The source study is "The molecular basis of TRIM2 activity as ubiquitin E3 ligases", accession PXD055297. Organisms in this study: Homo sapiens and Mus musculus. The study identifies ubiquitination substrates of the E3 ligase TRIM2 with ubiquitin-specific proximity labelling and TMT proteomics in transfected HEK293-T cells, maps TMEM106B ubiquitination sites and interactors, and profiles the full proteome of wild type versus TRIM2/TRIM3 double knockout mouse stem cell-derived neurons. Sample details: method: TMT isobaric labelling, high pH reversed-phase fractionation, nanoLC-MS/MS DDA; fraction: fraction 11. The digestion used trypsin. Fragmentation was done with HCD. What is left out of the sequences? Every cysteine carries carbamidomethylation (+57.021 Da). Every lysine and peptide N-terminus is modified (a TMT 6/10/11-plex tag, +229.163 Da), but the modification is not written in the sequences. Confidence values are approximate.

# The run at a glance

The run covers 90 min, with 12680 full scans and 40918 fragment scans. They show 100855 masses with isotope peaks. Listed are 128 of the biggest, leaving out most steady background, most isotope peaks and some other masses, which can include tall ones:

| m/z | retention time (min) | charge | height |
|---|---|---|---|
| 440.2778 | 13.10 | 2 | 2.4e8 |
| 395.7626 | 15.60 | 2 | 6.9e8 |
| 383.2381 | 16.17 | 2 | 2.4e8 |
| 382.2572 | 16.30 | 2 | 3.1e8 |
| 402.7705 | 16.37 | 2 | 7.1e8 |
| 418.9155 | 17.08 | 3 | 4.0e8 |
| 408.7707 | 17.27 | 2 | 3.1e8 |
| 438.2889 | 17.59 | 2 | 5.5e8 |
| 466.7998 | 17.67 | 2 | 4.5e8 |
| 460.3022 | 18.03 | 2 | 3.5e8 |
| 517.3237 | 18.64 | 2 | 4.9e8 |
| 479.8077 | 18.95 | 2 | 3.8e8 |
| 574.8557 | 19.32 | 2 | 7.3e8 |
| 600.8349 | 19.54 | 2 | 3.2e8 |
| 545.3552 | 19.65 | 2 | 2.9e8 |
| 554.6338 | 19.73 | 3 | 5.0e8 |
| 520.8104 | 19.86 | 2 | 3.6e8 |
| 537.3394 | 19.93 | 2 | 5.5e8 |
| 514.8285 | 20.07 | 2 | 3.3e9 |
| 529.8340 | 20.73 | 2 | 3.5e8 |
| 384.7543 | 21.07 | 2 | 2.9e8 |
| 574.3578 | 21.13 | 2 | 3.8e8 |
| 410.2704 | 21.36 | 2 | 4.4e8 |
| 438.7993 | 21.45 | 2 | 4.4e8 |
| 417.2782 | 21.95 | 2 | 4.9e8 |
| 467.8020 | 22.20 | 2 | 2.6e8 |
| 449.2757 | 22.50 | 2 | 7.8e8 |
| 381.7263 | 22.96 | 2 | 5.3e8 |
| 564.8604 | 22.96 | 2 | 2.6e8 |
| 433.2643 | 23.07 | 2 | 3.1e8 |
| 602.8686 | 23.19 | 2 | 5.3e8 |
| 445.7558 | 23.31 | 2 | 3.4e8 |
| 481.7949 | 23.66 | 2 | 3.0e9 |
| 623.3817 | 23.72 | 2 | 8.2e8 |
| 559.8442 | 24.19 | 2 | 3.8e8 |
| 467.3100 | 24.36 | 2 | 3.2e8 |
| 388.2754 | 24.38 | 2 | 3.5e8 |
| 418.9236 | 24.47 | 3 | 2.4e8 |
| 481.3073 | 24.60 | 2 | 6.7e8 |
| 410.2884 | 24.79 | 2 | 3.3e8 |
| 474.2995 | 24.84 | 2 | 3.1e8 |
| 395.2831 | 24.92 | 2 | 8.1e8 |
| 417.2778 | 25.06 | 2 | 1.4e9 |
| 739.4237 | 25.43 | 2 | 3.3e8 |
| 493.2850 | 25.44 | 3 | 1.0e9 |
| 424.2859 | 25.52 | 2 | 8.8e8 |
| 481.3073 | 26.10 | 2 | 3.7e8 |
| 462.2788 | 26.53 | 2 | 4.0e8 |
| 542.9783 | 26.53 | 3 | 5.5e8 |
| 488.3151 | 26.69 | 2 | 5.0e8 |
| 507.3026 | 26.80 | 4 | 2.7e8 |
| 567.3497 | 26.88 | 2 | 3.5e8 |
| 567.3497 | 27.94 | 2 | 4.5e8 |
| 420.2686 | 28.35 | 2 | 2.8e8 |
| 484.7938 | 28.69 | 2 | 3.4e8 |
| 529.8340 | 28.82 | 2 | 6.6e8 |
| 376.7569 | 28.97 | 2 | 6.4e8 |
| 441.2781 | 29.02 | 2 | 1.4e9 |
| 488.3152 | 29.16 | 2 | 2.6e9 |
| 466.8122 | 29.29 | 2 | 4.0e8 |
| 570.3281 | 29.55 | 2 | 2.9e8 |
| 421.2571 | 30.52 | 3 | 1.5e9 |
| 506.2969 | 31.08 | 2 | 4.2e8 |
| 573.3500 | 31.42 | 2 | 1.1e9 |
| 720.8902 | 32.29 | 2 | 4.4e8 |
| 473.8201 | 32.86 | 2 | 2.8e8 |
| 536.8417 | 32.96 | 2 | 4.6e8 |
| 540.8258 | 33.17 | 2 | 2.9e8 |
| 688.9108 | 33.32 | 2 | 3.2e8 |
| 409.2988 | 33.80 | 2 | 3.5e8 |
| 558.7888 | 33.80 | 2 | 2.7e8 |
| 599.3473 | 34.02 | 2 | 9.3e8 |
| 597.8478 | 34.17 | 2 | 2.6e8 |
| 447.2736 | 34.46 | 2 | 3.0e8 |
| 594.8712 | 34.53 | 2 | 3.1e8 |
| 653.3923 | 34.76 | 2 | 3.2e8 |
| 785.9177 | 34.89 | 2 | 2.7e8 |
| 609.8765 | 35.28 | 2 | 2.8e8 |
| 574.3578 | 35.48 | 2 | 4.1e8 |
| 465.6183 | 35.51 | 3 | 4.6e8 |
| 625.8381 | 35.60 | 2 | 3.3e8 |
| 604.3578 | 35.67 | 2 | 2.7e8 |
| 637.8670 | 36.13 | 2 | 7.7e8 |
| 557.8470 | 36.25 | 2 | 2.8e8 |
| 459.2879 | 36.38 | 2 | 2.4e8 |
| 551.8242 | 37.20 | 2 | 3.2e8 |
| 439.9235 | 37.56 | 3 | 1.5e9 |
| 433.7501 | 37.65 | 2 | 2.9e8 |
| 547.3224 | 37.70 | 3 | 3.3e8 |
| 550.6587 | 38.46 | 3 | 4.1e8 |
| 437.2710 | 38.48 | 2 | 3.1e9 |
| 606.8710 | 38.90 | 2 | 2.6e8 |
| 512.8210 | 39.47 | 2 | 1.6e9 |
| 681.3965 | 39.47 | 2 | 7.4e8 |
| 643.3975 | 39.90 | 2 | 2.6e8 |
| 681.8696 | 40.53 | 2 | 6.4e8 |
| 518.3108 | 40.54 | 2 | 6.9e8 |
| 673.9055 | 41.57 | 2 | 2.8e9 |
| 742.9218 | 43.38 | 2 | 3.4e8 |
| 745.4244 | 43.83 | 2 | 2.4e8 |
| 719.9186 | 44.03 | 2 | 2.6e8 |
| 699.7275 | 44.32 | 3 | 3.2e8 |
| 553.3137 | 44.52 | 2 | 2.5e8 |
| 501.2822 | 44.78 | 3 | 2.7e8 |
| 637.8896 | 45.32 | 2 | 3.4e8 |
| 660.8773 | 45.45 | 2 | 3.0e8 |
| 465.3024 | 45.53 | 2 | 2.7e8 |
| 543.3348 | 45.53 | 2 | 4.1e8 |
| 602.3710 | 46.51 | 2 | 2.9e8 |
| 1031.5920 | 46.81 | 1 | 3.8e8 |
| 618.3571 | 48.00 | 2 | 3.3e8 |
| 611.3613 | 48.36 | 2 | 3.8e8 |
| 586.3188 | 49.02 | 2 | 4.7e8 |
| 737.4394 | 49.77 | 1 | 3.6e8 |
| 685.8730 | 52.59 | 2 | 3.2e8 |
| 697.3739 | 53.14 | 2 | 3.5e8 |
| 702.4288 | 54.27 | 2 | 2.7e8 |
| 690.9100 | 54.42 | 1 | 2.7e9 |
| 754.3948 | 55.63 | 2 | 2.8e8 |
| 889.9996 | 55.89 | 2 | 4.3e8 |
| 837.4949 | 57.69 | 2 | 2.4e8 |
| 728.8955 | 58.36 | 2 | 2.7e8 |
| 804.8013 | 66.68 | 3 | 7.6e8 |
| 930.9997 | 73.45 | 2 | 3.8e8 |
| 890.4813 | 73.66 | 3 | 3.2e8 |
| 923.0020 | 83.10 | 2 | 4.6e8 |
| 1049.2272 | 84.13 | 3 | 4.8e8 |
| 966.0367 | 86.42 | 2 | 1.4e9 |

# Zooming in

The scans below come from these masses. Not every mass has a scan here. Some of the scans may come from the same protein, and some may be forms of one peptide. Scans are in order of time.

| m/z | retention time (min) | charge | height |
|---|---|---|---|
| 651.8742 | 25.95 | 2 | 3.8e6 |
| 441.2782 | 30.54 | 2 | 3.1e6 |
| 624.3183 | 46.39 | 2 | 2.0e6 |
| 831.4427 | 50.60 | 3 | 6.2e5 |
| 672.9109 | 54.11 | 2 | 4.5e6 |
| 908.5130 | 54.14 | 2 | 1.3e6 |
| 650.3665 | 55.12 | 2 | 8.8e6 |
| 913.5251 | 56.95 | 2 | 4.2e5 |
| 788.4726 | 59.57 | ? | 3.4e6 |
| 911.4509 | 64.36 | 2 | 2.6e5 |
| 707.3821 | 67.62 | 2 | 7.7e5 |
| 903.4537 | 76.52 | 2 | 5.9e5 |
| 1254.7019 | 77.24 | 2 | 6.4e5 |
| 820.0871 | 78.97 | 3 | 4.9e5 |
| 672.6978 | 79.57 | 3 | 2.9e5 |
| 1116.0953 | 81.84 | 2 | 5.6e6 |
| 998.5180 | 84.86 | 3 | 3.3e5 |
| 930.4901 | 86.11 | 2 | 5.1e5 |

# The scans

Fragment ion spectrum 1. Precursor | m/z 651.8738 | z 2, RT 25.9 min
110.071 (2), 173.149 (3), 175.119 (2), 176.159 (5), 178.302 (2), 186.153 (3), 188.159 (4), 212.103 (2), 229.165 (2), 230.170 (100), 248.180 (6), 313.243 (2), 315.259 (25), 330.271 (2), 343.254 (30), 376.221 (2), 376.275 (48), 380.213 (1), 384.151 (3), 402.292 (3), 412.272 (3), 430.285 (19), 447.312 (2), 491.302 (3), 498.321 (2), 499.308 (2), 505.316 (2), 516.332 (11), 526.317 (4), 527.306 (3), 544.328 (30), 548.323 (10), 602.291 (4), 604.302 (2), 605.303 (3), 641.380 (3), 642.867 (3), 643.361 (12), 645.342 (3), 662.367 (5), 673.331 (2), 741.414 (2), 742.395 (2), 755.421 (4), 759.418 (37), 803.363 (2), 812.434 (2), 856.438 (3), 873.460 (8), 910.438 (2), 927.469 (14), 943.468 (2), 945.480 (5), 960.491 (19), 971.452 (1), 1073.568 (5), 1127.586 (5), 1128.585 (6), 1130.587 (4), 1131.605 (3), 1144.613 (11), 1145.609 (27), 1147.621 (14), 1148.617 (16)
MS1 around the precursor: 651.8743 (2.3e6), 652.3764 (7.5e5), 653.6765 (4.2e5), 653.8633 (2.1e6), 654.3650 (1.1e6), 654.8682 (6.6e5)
Fragment ions: int NP 212.103 | whole tag 230.170 | a1 315.259 | b1 343.254 | y1 376.275 | y5^2 380.213 | int PNGD 384.151 | a2 402.292 | b2-18 412.272 | b2 430.285 | y2 491.302 | a3 516.332 | b3-18 526.317 | b3-17 527.306 | b3 544.328 | y3 548.323 | b4 641.380 | prec-18^2 642.867 | prec-17^2 643.361 | y4-17 645.342 | y4 662.367 | y5-18 741.414 | y5-17 742.395 | b5 755.421 | y5 759.418 | y6-17 856.438 | y6 873.460 | b7-17 910.438 | b7 927.469 | y7-17 943.468 | y7 960.491
Top hit: ISNPNGDK (confident, 99%)

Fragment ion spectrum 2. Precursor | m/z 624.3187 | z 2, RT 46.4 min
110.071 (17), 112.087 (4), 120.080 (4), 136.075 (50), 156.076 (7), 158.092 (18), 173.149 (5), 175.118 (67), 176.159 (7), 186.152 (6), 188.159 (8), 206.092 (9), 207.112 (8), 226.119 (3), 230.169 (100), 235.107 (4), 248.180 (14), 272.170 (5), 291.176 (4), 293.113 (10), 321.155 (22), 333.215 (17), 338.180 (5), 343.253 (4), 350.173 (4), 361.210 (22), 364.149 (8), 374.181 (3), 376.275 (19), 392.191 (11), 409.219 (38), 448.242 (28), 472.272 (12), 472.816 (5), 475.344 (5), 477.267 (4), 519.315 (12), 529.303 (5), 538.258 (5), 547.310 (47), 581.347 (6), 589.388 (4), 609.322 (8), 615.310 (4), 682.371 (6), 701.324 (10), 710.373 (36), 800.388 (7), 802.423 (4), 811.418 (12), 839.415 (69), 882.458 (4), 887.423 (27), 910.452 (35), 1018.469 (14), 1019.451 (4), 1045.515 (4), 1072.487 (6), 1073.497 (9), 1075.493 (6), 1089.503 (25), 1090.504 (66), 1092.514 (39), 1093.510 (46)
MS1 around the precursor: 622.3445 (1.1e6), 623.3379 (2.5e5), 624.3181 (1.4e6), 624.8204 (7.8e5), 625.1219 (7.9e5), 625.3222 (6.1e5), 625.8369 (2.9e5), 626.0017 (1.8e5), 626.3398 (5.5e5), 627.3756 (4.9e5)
Fragment ions: imm(R-17) 112.087 | imm(Y) 136.075 | y1-17 158.092 | y1 175.118 | int AY-28 207.112 | whole tag 230.169 | int AY 235.107 | int YE 293.113 | y2-17 321.155 | a1 333.215 | y2 338.180 | b1 361.210 | int YEA 364.149 | y3-17 392.191 | y3 409.219 | b2 448.242 | a3 519.315 | b3-18 529.303 | y4 538.258 | b3 547.310 | prec-18^2 615.310 | y5 701.324 | b4 710.373 | y6 800.388 | a5 811.418 | b5 839.415 | a6 882.458 | y7 887.423 | b6 910.452
Top hit: MSVYEAYR (confident, 99%)

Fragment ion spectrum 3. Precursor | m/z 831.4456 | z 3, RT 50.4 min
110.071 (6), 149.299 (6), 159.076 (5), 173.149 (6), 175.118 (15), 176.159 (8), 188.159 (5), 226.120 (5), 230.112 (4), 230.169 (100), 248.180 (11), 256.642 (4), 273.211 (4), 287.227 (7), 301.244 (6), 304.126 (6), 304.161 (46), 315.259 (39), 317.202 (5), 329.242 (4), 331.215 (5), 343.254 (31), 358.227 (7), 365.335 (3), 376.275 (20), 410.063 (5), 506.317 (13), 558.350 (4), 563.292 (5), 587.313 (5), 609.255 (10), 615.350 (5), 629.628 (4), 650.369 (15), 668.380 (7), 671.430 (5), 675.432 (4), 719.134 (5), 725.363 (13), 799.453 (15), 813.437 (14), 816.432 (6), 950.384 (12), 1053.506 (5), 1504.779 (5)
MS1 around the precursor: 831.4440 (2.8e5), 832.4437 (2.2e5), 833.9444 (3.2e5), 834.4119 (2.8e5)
Fragment ions: none
Top hit: unassigned

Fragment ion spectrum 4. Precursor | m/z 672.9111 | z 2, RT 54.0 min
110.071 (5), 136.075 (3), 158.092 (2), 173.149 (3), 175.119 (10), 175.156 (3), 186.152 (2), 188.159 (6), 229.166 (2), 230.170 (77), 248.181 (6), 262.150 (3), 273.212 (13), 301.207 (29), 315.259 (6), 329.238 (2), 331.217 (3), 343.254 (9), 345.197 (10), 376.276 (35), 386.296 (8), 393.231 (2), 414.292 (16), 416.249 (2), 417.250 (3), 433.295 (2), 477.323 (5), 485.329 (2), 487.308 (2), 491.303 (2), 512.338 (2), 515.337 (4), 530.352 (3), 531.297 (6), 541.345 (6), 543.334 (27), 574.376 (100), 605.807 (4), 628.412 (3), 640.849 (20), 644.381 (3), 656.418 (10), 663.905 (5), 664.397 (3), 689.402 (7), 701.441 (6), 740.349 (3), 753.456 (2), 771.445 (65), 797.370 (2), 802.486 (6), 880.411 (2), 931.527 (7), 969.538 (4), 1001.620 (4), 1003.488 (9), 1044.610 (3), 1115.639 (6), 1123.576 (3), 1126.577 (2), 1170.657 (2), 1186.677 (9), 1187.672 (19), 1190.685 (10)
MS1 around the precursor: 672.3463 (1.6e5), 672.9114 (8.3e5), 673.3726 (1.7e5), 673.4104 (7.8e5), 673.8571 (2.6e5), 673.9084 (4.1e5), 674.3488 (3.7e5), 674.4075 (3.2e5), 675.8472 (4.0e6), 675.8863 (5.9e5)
Fragment ions: whole tag 230.170 | a1 273.212 | b1 301.207 | y1 376.276 | a2 386.296 | y5-17^2 393.231 | b2 414.292 | y2 477.323 | a3 515.337 | b3 543.334 | y3 574.376 | b4 656.418 | prec-18^2 663.905 | prec-17^2 664.397 | y4 689.402 | b5 771.445 | y5 802.486 | y6 931.527 | b7 969.538 | y7 1044.610
Top hit: AIELDPTK (confident, 99%)

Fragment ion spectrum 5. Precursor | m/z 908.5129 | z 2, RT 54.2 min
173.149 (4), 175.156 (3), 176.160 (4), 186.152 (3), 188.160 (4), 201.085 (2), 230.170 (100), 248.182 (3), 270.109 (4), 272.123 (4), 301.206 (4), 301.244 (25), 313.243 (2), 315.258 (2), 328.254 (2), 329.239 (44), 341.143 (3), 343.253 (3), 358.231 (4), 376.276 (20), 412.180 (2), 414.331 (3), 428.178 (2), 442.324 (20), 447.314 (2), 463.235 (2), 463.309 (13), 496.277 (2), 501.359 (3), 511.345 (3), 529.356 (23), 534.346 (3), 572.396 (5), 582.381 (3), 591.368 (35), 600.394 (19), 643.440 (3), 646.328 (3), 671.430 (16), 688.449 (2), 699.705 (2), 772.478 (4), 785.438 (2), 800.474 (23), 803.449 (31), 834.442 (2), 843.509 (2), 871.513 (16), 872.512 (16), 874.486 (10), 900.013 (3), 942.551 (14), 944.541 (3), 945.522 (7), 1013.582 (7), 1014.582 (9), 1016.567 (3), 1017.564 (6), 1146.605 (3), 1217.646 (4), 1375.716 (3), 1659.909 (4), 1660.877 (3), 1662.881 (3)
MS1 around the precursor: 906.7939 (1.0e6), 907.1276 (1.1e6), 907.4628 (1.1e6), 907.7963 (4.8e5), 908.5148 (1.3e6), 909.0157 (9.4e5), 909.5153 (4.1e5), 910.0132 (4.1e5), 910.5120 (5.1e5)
Fragment ions: whole tag 230.170 | int PDG 270.109 | int AAE 272.123 | a1 301.244 | b1 329.239 | y1 376.276 | a2 414.331 | int PDGAS 428.178 | b2 442.324 | y2 463.309 | a3 501.359 | b3-18 511.345 | b3 529.356 | y3 534.346 | a4 572.396 | b4-18 582.381 | y4 591.368 | b4 600.394 | a5 643.440 | b5 671.430 | a6 772.478 | y6-18 785.438 | b6 800.474 | y6 803.449 | b7 871.513 | b7 13C 872.512 | y7 874.486 | b8 942.551 | y8 945.522 | b9 1013.582 | b9 13C 1014.582 | y9 1016.567
Top hit: VLSAAEAAAPDGASK (confident, 99%)

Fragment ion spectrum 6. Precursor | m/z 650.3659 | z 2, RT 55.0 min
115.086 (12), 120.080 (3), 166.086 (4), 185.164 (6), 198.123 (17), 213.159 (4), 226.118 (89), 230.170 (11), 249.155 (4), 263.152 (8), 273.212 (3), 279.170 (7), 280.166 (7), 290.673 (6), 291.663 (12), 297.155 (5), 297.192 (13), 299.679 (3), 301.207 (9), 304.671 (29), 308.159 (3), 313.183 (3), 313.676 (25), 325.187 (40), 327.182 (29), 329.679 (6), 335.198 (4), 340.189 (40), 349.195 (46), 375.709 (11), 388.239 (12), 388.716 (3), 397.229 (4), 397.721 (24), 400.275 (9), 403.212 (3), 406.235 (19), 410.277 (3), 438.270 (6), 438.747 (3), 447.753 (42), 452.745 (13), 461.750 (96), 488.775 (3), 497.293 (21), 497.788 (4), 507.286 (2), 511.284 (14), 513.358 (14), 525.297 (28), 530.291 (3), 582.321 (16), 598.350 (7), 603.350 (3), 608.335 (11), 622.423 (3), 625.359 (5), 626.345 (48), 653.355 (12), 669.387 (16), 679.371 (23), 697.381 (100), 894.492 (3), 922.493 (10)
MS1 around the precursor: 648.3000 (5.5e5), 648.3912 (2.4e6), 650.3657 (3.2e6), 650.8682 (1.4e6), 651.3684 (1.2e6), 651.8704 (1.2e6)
Fragment ions: imm(F) 120.080 | y1 166.086 | int VL-28 185.164 | int PQ-28 198.123 | int VL 213.159 | int PQ 226.118 | whole tag 230.170 | a1 273.212 | y2 279.170 | int APQ 297.155 | b1 301.207 | int PQV 325.187 | b5-18^2 340.189 | b5^2 349.195 | b2 388.239 | b6-18^2 388.716 | b6^2 397.721 | int PQVL 438.270 | b7-18^2 452.745 | b7^2 461.750 | b3-18 507.286 | b8^2 511.284 | b3 525.297 | a4 598.350 | y5 603.350 | b4-18 608.335 | b4 626.345 | a5 669.387 | b5-18 679.371 | b5 697.381 | a7 894.492 | b7 922.493
Top hit: ASHTAPQVLF (confident, 99%)

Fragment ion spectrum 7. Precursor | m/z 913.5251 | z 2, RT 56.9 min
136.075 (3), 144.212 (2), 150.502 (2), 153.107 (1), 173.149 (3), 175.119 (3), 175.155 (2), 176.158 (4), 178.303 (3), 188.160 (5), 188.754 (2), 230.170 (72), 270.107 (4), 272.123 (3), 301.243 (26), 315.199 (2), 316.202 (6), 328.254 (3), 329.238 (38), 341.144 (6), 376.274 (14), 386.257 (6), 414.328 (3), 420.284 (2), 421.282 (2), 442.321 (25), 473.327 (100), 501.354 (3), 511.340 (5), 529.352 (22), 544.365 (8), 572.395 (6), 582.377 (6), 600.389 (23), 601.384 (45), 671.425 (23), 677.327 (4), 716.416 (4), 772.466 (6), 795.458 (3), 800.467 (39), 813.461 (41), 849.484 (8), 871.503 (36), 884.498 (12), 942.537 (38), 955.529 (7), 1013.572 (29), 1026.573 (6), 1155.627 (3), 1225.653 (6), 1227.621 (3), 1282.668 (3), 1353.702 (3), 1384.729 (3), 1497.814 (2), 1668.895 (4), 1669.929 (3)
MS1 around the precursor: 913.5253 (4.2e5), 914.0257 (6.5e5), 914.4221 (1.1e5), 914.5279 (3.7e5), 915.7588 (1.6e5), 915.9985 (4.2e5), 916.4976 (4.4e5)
Fragment ions: whole tag 230.170 | int PDG 270.107 | int AAE 272.123 | a1 301.243 | b1 329.238 | int APDG 341.144 | y1 376.274 | a2 414.328 | b2 442.321 | y2 473.327 | a3 501.354 | b3-18 511.340 | b3 529.352 | y3 544.365 | a4 572.395 | b4-18 582.377 | b4 600.389 | y4 601.384 | b5 671.425 | y5 716.416 | y6-18 795.458 | b6 800.467 | y6 813.461 | b7 871.503 | y7 884.498 | b8 942.537 | y8 955.529 | b9 1013.572 | y9 1026.573 | y10 1155.627 | b11 1225.653 | b12 1282.668 | b13 1353.702 | y13 1384.729 | y14 1497.814
Top hit: VLSAAEAAAPDGAPK (confident, 99%)

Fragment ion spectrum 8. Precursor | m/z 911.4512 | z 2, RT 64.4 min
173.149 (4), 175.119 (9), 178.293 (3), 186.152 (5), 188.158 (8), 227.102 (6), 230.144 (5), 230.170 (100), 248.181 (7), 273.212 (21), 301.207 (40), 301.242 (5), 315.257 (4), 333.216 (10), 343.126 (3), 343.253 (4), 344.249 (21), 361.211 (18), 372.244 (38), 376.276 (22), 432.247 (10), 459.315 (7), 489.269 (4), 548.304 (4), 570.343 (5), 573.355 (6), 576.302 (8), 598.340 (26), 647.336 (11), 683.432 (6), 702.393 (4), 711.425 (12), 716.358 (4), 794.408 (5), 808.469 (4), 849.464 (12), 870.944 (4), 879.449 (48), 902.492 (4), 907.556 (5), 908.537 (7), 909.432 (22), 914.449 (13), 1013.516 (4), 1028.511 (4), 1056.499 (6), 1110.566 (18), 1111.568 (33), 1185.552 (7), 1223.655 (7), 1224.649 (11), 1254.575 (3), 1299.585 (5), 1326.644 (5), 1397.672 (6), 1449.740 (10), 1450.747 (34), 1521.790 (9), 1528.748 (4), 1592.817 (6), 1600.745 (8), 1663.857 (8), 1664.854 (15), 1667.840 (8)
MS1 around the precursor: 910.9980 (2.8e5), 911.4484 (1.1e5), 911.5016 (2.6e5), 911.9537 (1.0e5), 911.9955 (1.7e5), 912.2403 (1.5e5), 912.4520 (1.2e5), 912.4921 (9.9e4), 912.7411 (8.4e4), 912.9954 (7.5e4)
Fragment ions: whole tag 230.170 | a1 333.216 | b1 361.211 | y1 376.276 | b2 432.247 | y2-64 459.315 | b3 489.269 | a4 548.304 | y3-64 573.355 | b4 576.302 | b5 647.336 | y4-64 702.393 | b6 794.408 | y5-64 849.464 | prec-64^2 879.449 | b7 909.432 | a8 1028.511 | b8 1056.499 | y7-64 1111.568 | b9 1185.552 | b10 1299.585 | y10-64 1326.644
Top hit: MAGSAFDFENM(ox)K (confident, 99%)

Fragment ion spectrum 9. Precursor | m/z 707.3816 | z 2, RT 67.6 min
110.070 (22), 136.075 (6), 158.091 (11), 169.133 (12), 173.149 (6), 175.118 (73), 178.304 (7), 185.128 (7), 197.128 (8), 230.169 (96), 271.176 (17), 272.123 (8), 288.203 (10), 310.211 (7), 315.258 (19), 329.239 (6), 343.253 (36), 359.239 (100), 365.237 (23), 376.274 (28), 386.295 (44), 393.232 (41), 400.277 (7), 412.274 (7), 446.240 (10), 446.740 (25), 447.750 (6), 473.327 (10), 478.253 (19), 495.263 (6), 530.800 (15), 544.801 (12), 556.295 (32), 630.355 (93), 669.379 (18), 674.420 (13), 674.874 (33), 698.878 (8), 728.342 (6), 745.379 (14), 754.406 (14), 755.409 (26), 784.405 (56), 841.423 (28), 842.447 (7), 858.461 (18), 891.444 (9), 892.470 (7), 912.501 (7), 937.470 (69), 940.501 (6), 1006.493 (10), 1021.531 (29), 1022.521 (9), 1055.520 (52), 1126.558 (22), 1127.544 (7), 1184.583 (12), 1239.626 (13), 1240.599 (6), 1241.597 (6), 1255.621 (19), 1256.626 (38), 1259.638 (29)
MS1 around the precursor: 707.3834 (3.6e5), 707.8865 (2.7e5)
Fragment ions: imm(Y) 136.075 | y1-17 158.091 | y1 175.118 | int AL 185.128 | whole tag 230.169 | y2-17 271.176 | int N(deam)GV 272.123 | y2 288.203 | y3 359.239 | a1 365.237 | b1 393.232 | b2 556.295 | y6 630.355 | b3 669.379 | y7 745.379 | b4 784.405 | b5 841.423 | y8 858.461 | a6 912.501 | b6 940.501 | y9 1021.531 | b7 1055.520 | b8 1126.558 | b9 1239.626
Top hit: YYLN(deam)GVDALR (confident, 99%)

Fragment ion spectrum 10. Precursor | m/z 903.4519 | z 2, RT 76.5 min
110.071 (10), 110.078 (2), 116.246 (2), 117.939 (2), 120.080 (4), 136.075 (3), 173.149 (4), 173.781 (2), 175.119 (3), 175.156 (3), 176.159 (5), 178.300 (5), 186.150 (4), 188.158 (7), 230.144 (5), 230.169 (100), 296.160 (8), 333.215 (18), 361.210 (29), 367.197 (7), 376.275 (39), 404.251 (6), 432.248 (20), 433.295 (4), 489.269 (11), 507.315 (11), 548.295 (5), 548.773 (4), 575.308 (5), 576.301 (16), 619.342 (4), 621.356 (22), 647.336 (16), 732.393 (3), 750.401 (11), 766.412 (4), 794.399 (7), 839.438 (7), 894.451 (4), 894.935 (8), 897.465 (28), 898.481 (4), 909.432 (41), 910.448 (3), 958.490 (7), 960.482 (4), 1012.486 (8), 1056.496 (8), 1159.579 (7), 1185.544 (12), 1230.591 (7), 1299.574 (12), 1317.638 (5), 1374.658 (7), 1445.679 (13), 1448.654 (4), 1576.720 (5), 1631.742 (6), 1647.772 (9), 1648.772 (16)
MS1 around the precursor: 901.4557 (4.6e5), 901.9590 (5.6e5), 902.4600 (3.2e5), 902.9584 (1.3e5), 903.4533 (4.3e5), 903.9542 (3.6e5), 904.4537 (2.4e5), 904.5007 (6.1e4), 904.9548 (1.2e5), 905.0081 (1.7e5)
Relative to scan 8, this peptide measures about 16.00 Da lighter. The peaks in common include that scan's b4, b5, b6, b7, b8, b9, b10 and y1.
Fragment ions: imm(F) 120.080 | whole tag 230.169 | a1 333.215 | b1 361.210 | y1 376.275 | a2 404.251 | b2 432.248 | b3 489.269 | y2 507.315 | b4 576.301 | a5 619.342 | y3 621.356 | b5 647.336 | y4-18 732.393 | y4 750.401 | a6 766.412 | b6 794.399 | prec-18^2 894.451 | prec-17^2 894.935 | y5 897.465 | b7 909.432 | y6 1012.486 | b8 1056.496 | y7 1159.579 | b9 1185.544 | y8 1230.591 | b10 1299.574 | y9 1317.638 | y10 1374.658 | y11 1445.679
Top hit: MAGSAFDFENMK (confident, 99%)

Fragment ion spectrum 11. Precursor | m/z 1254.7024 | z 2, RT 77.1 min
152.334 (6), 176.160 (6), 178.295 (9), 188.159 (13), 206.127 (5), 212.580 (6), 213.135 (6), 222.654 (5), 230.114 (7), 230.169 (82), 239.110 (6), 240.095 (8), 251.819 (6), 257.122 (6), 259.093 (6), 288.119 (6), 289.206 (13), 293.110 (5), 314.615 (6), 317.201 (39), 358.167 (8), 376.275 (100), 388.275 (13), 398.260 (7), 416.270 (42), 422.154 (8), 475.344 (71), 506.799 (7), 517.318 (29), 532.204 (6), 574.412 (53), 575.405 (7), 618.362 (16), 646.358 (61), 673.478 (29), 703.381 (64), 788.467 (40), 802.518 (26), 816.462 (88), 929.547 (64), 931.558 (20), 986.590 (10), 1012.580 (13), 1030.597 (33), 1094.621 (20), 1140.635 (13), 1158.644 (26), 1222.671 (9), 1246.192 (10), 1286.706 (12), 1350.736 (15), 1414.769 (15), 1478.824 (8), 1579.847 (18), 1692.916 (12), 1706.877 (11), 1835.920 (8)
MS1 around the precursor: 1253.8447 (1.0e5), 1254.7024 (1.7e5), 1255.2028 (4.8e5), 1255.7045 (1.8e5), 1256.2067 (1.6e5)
Fragment ions: int TQ 230.114 | whole tag 230.169 | int QQ 257.122 | int EE 259.093 | int TEG 288.119 | a1 289.206 | int YE 293.110 | b1 317.201 | y1 376.275 | a2 388.275 | b2-18 398.260 | b2 416.270 | int YEE 422.154 | y2 475.344 | b3 517.318 | y3 574.412 | a4 618.362 | b4 646.358 | y4 673.478 | b5 703.381 | a6 788.467 | y5 802.518 | b6 816.462 | b7 929.547 | y6 931.558 | b8-18 1012.580 | b8 1030.597 | y7 1094.621 | b9-18 1140.635 | b9 1158.644 | y8 1222.671 | prec-17^2 1246.192 | b10 1286.706 | y9 1350.736 | b11 1414.769 | y11 1579.847 | y12 1692.916 | b13 1706.877 | b14 1835.920
Top hit: SVTEGLLTQQQYEEVVVK (confident, 99%)

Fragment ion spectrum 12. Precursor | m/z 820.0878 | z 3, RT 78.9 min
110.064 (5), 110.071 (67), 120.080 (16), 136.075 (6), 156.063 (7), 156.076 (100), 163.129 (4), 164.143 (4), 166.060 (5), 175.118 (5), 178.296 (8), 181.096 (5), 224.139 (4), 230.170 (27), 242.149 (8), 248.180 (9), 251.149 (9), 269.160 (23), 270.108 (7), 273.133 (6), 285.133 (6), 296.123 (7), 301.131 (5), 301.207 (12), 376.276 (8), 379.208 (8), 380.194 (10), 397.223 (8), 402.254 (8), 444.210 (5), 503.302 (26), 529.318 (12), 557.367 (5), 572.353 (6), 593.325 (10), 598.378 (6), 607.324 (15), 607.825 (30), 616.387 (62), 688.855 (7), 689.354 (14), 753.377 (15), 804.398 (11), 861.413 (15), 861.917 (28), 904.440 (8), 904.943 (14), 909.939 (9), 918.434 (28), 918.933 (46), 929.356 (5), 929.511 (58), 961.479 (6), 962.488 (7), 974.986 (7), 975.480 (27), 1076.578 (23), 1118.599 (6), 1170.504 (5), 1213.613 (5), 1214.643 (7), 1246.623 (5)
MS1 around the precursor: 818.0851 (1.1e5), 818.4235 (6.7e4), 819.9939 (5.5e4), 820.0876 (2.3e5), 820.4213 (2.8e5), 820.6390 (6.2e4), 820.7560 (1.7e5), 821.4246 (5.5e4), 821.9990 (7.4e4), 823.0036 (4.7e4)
Fragment ions: imm(H) 110.071 | imm(F) 120.080 | imm(Y) 136.075 | y1 156.076 | whole tag 230.170 | int IQ 242.149 | y2-18 251.149 | y2 269.160 | int HY-28 273.133 | int FH 285.133 | int HY 301.131 | b1 301.207 | y3-18 379.208 | y3-17 380.194 | y3 397.223 | b2 402.254 | int TDNL 444.210 | b3 503.302 | b4-18 598.378 | b9^2 607.324 | b4 616.387 | b10^2 688.855 | b11^2 753.377 | b13^2 861.413 | b13^2 13C 861.917 | b14^2 918.434 | b14^2 13C 918.933 | b7 929.511 | b8 1076.578
Top hit: ATTLPTDFHYETDNLIQLH (confident, 99%)

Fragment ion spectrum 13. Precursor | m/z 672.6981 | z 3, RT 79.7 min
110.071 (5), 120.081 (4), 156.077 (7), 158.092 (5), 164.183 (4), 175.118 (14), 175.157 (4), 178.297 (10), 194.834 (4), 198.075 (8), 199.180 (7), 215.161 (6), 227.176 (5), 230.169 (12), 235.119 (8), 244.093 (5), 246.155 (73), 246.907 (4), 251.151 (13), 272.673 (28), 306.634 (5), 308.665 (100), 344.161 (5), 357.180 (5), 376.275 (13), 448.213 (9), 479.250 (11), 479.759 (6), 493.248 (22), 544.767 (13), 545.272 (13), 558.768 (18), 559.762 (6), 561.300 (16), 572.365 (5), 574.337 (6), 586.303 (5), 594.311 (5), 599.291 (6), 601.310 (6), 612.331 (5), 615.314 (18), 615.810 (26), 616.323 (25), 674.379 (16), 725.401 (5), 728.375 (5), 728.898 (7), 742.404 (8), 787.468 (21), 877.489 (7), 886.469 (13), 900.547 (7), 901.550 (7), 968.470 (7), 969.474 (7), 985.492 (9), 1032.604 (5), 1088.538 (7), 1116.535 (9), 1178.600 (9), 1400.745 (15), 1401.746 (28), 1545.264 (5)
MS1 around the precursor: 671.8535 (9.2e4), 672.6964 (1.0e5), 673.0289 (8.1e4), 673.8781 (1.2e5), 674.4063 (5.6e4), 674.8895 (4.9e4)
Fragment ions: y1-17 158.092 | y1 175.118 | int LL-28 199.180 | int LL 227.176 | whole tag 230.169 | y2 246.155 | b2^2 251.151 | b3^2 308.665 | y3-17 344.161 | y4 448.213 | b7^2 493.248 | b8^2 558.768 | y5 561.300 | b3-17 599.291 | b9^2 615.314 | b3 616.323 | y6 674.379 | y7 787.468 | y8 900.547 | y8 13C 901.550 | b7-17 968.470 | b7-17 13C 969.474 | b7 985.492 | a8 1088.538 | b8 1116.535 | y13 1400.745
Top hit: RDDPSGQMLLLLSDAR (confident, 99%)

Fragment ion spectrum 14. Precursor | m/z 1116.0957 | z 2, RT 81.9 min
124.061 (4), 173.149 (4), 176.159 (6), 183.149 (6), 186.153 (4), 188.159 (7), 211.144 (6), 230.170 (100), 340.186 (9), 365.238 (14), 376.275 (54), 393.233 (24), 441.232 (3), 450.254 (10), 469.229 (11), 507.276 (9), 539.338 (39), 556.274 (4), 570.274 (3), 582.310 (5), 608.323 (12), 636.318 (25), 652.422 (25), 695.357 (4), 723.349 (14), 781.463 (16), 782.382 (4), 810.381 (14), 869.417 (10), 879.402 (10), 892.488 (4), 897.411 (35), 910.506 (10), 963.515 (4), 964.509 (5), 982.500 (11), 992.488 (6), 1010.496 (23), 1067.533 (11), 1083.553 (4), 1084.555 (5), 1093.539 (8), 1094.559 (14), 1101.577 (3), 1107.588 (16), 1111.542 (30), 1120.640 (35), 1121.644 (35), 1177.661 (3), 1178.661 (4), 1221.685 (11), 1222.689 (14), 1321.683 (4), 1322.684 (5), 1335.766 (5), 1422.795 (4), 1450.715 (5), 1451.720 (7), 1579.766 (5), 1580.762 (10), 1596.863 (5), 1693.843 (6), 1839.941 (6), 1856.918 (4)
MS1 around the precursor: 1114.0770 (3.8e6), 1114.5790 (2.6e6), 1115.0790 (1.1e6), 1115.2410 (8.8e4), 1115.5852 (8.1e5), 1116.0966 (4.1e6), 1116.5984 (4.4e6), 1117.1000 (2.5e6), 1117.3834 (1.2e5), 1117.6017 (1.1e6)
Fragment ions: int PL-28 183.149 | int PL 211.144 | whole tag 230.170 | int PLE 340.186 | a1 365.238 | y1 376.275 | b1 393.233 | int TPLE 441.232 | b2 450.254 | int PLEE 469.229 | b3 507.276 | y2 539.338 | int PLEEL 582.310 | a4 608.323 | b4 636.318 | y3 652.422 | a5 695.357 | b5 723.349 | y4 781.463 | a6 782.382 | b6 810.381 | a7 869.417 | b7-18 879.402 | y5-18 892.488 | b7 897.411 | y5 910.506 | a8 982.500 | b8-18 992.488 | b8 1010.496 | a9 1083.553 | a9 13C 1084.555 | b9-18 1093.539 | prec-17^2 1107.588 | b9 1111.542 | y7 1120.640 | y7 13C 1121.644 | y8 1221.685 | y8 13C 1222.689 | b11 1321.683 | b11 13C 1322.684 | b12 1450.715 | b12 13C 1451.720 | b13 1579.766 | b13 13C 1580.762
Top hit: YGGESSSITPLEELYK (confident, 99%)

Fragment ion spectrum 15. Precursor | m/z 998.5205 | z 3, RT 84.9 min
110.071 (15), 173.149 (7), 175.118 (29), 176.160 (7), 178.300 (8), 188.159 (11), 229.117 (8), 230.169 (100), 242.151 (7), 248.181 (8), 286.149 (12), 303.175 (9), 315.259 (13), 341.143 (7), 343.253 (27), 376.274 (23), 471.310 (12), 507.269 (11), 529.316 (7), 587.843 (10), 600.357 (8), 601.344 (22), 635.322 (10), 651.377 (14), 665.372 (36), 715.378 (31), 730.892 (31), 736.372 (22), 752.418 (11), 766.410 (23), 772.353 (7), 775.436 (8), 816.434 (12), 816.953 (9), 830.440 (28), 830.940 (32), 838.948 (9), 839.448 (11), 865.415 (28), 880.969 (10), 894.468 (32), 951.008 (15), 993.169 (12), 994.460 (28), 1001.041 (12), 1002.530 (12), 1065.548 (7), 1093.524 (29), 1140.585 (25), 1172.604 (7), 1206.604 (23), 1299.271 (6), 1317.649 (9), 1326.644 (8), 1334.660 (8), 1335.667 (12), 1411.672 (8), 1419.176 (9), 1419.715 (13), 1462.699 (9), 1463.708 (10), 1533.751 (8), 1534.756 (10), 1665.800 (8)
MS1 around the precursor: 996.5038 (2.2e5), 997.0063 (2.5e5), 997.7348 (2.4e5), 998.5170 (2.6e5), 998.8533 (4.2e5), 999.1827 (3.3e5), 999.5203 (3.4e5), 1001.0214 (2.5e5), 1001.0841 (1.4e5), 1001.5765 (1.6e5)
Fragment ions: y1 175.118 | int VE 229.117 | whole tag 230.169 | int QL 242.151 | y2-17 286.149 | y2 303.175 | a1 315.259 | b1 343.253 | b2 471.310 | y4 507.269 | b3 600.357 | b6^2 601.344 | y5 635.322 | b7^2 665.372 | b4 715.378 | b8^2 730.892 | y6 736.372 | b9^2 766.410 | b10^2 830.440 | b10^2 13C 830.940 | y7 865.415 | b11^2 894.468 | b12^2 951.008 | y8 994.460 | y9 1093.524 | y10 1206.604 | y11-17 1317.649 | y11 1334.660 | y11 13C 1335.667 | y13 1533.751 | y13 13C 1534.756
Top hit: LQEDKEQMAQQLVEETQGFQR (confident, 99%)

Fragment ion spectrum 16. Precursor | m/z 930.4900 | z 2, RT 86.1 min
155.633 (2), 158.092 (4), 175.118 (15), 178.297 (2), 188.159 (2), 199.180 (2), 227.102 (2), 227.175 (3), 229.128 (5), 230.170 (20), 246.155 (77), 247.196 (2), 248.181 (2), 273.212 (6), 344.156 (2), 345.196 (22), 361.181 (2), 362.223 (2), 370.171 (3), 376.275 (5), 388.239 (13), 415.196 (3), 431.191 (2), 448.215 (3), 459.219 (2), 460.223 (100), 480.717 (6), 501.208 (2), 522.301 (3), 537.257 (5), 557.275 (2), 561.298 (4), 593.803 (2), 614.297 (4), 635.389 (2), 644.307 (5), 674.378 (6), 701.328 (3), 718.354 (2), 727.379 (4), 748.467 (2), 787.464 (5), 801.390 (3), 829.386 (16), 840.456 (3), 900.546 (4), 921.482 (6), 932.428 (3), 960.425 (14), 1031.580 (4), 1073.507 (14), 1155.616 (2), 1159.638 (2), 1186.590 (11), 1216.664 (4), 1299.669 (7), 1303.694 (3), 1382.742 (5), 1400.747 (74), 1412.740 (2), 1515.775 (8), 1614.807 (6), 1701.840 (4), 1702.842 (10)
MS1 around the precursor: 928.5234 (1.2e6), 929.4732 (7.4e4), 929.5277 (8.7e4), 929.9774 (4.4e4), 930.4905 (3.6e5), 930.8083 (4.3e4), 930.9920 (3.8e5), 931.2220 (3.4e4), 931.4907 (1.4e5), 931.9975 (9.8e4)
Compared with scan 13, this peptide measures about 156.11 Da lighter. Shared peaks include that scan's y1, y2, y4, y5, y6, y7, y8 and y13. Moved by the same mass: that scan's b3 to 460.223 (b2 here), b7 to 829.386 (b6 here), b8 to 960.425 (b7 here).
Fragment ions: y1-17 158.092 | y1 175.118 | int LL-28 199.180 | int LL 227.175 | y2-17 229.128 | whole tag 230.170 | y2 246.155 | y3-17 344.156 | b1 345.196 | y3 361.181 | int PSGQ 370.171 | y4-17 431.191 | y4 448.215 | b2 460.223 | int PSGQM 501.208 | b3 557.275 | y5 561.298 | int PSGQML 614.297 | b4 644.307 | y6 674.378 | b5 701.328 | y7 787.464 | a6 801.390 | b6 829.386 | y8 900.546 | prec-18^2 921.482 | a7 932.428 | b7 960.425 | y9 1031.580 | b8 1073.507 | y10 1159.638 | b9 1186.590 | y11 1216.664 | b10 1299.669 | y12 1303.694 | y13-18 1382.742 | y13 1400.747 | y14 1515.775 | b13 1614.807
Top hit: DDPSGQMLLLLSDAR (confident, 99%)

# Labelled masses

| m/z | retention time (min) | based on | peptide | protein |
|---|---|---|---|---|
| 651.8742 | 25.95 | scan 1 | ISNPNGDK | Arpc2 |
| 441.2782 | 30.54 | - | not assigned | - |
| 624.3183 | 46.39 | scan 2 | MSVYEAYR | Plec |
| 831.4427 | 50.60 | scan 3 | not assigned | - |
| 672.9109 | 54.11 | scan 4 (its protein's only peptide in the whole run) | AIELDPTK | Tmtc2 (rests on one peptide) |
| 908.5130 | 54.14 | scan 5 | VLSAAEAAAPDGASK | Naa30 |
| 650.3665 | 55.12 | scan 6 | ASHTAPQVLF | Arpc2 |
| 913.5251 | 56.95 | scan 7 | VLSAAEAAAPDGAPK | a variant or close relative of Naa30 |
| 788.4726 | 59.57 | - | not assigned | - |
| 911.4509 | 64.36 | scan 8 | MAGSAFDFENM(ox)K | Gdi1 |
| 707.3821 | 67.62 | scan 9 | YYLN(deam)GVDALR | Naa30 |
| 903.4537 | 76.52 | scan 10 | MAGSAFDFENMK | Gdi1 |
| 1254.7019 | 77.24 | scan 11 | SVTEGLLTQQQYEEVVVK | Abitram |
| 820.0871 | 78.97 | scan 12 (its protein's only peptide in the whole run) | ATTLPTDFHYETDNLIQLH | Ncaph (rests on one peptide) |
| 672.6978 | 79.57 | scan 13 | RDDPSGQMLLLLSDAR | Plec |
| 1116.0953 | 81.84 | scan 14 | YGGESSSITPLEELYK | Gdi1 |
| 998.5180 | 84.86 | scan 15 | LQEDKEQMAQQLVEETQGFQR | Plec |
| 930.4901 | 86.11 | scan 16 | DDPSGQMLLLLSDAR | Plec |

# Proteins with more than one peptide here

- Scans 1 and 6: 2 peptides of Actin-related protein 2/3 complex subunit 2 (Arpc2, Q9CVB6). These scans cover residues 45-52 and 191-200 of its 300 residues.
- Scans 2, 13, 15 and 16: 4 peptides of Plectin (Plec, Q9QXS1). These scans cover residues 2491-2511, 4010-4025 and 4296-4303 of its 4691 residues.
- Scans 5, 7 and 9: 3 peptides of N-alpha-acetyltransferase 30 (Naa30, Q8CES0) or of its close relatives.
- Scans 8, 10 and 14: 2 peptides of Rab GDP dissociation inhibitor alpha (Gdi1, P50396). These scans cover residues 39-54 and 424-435 of its 447 residues.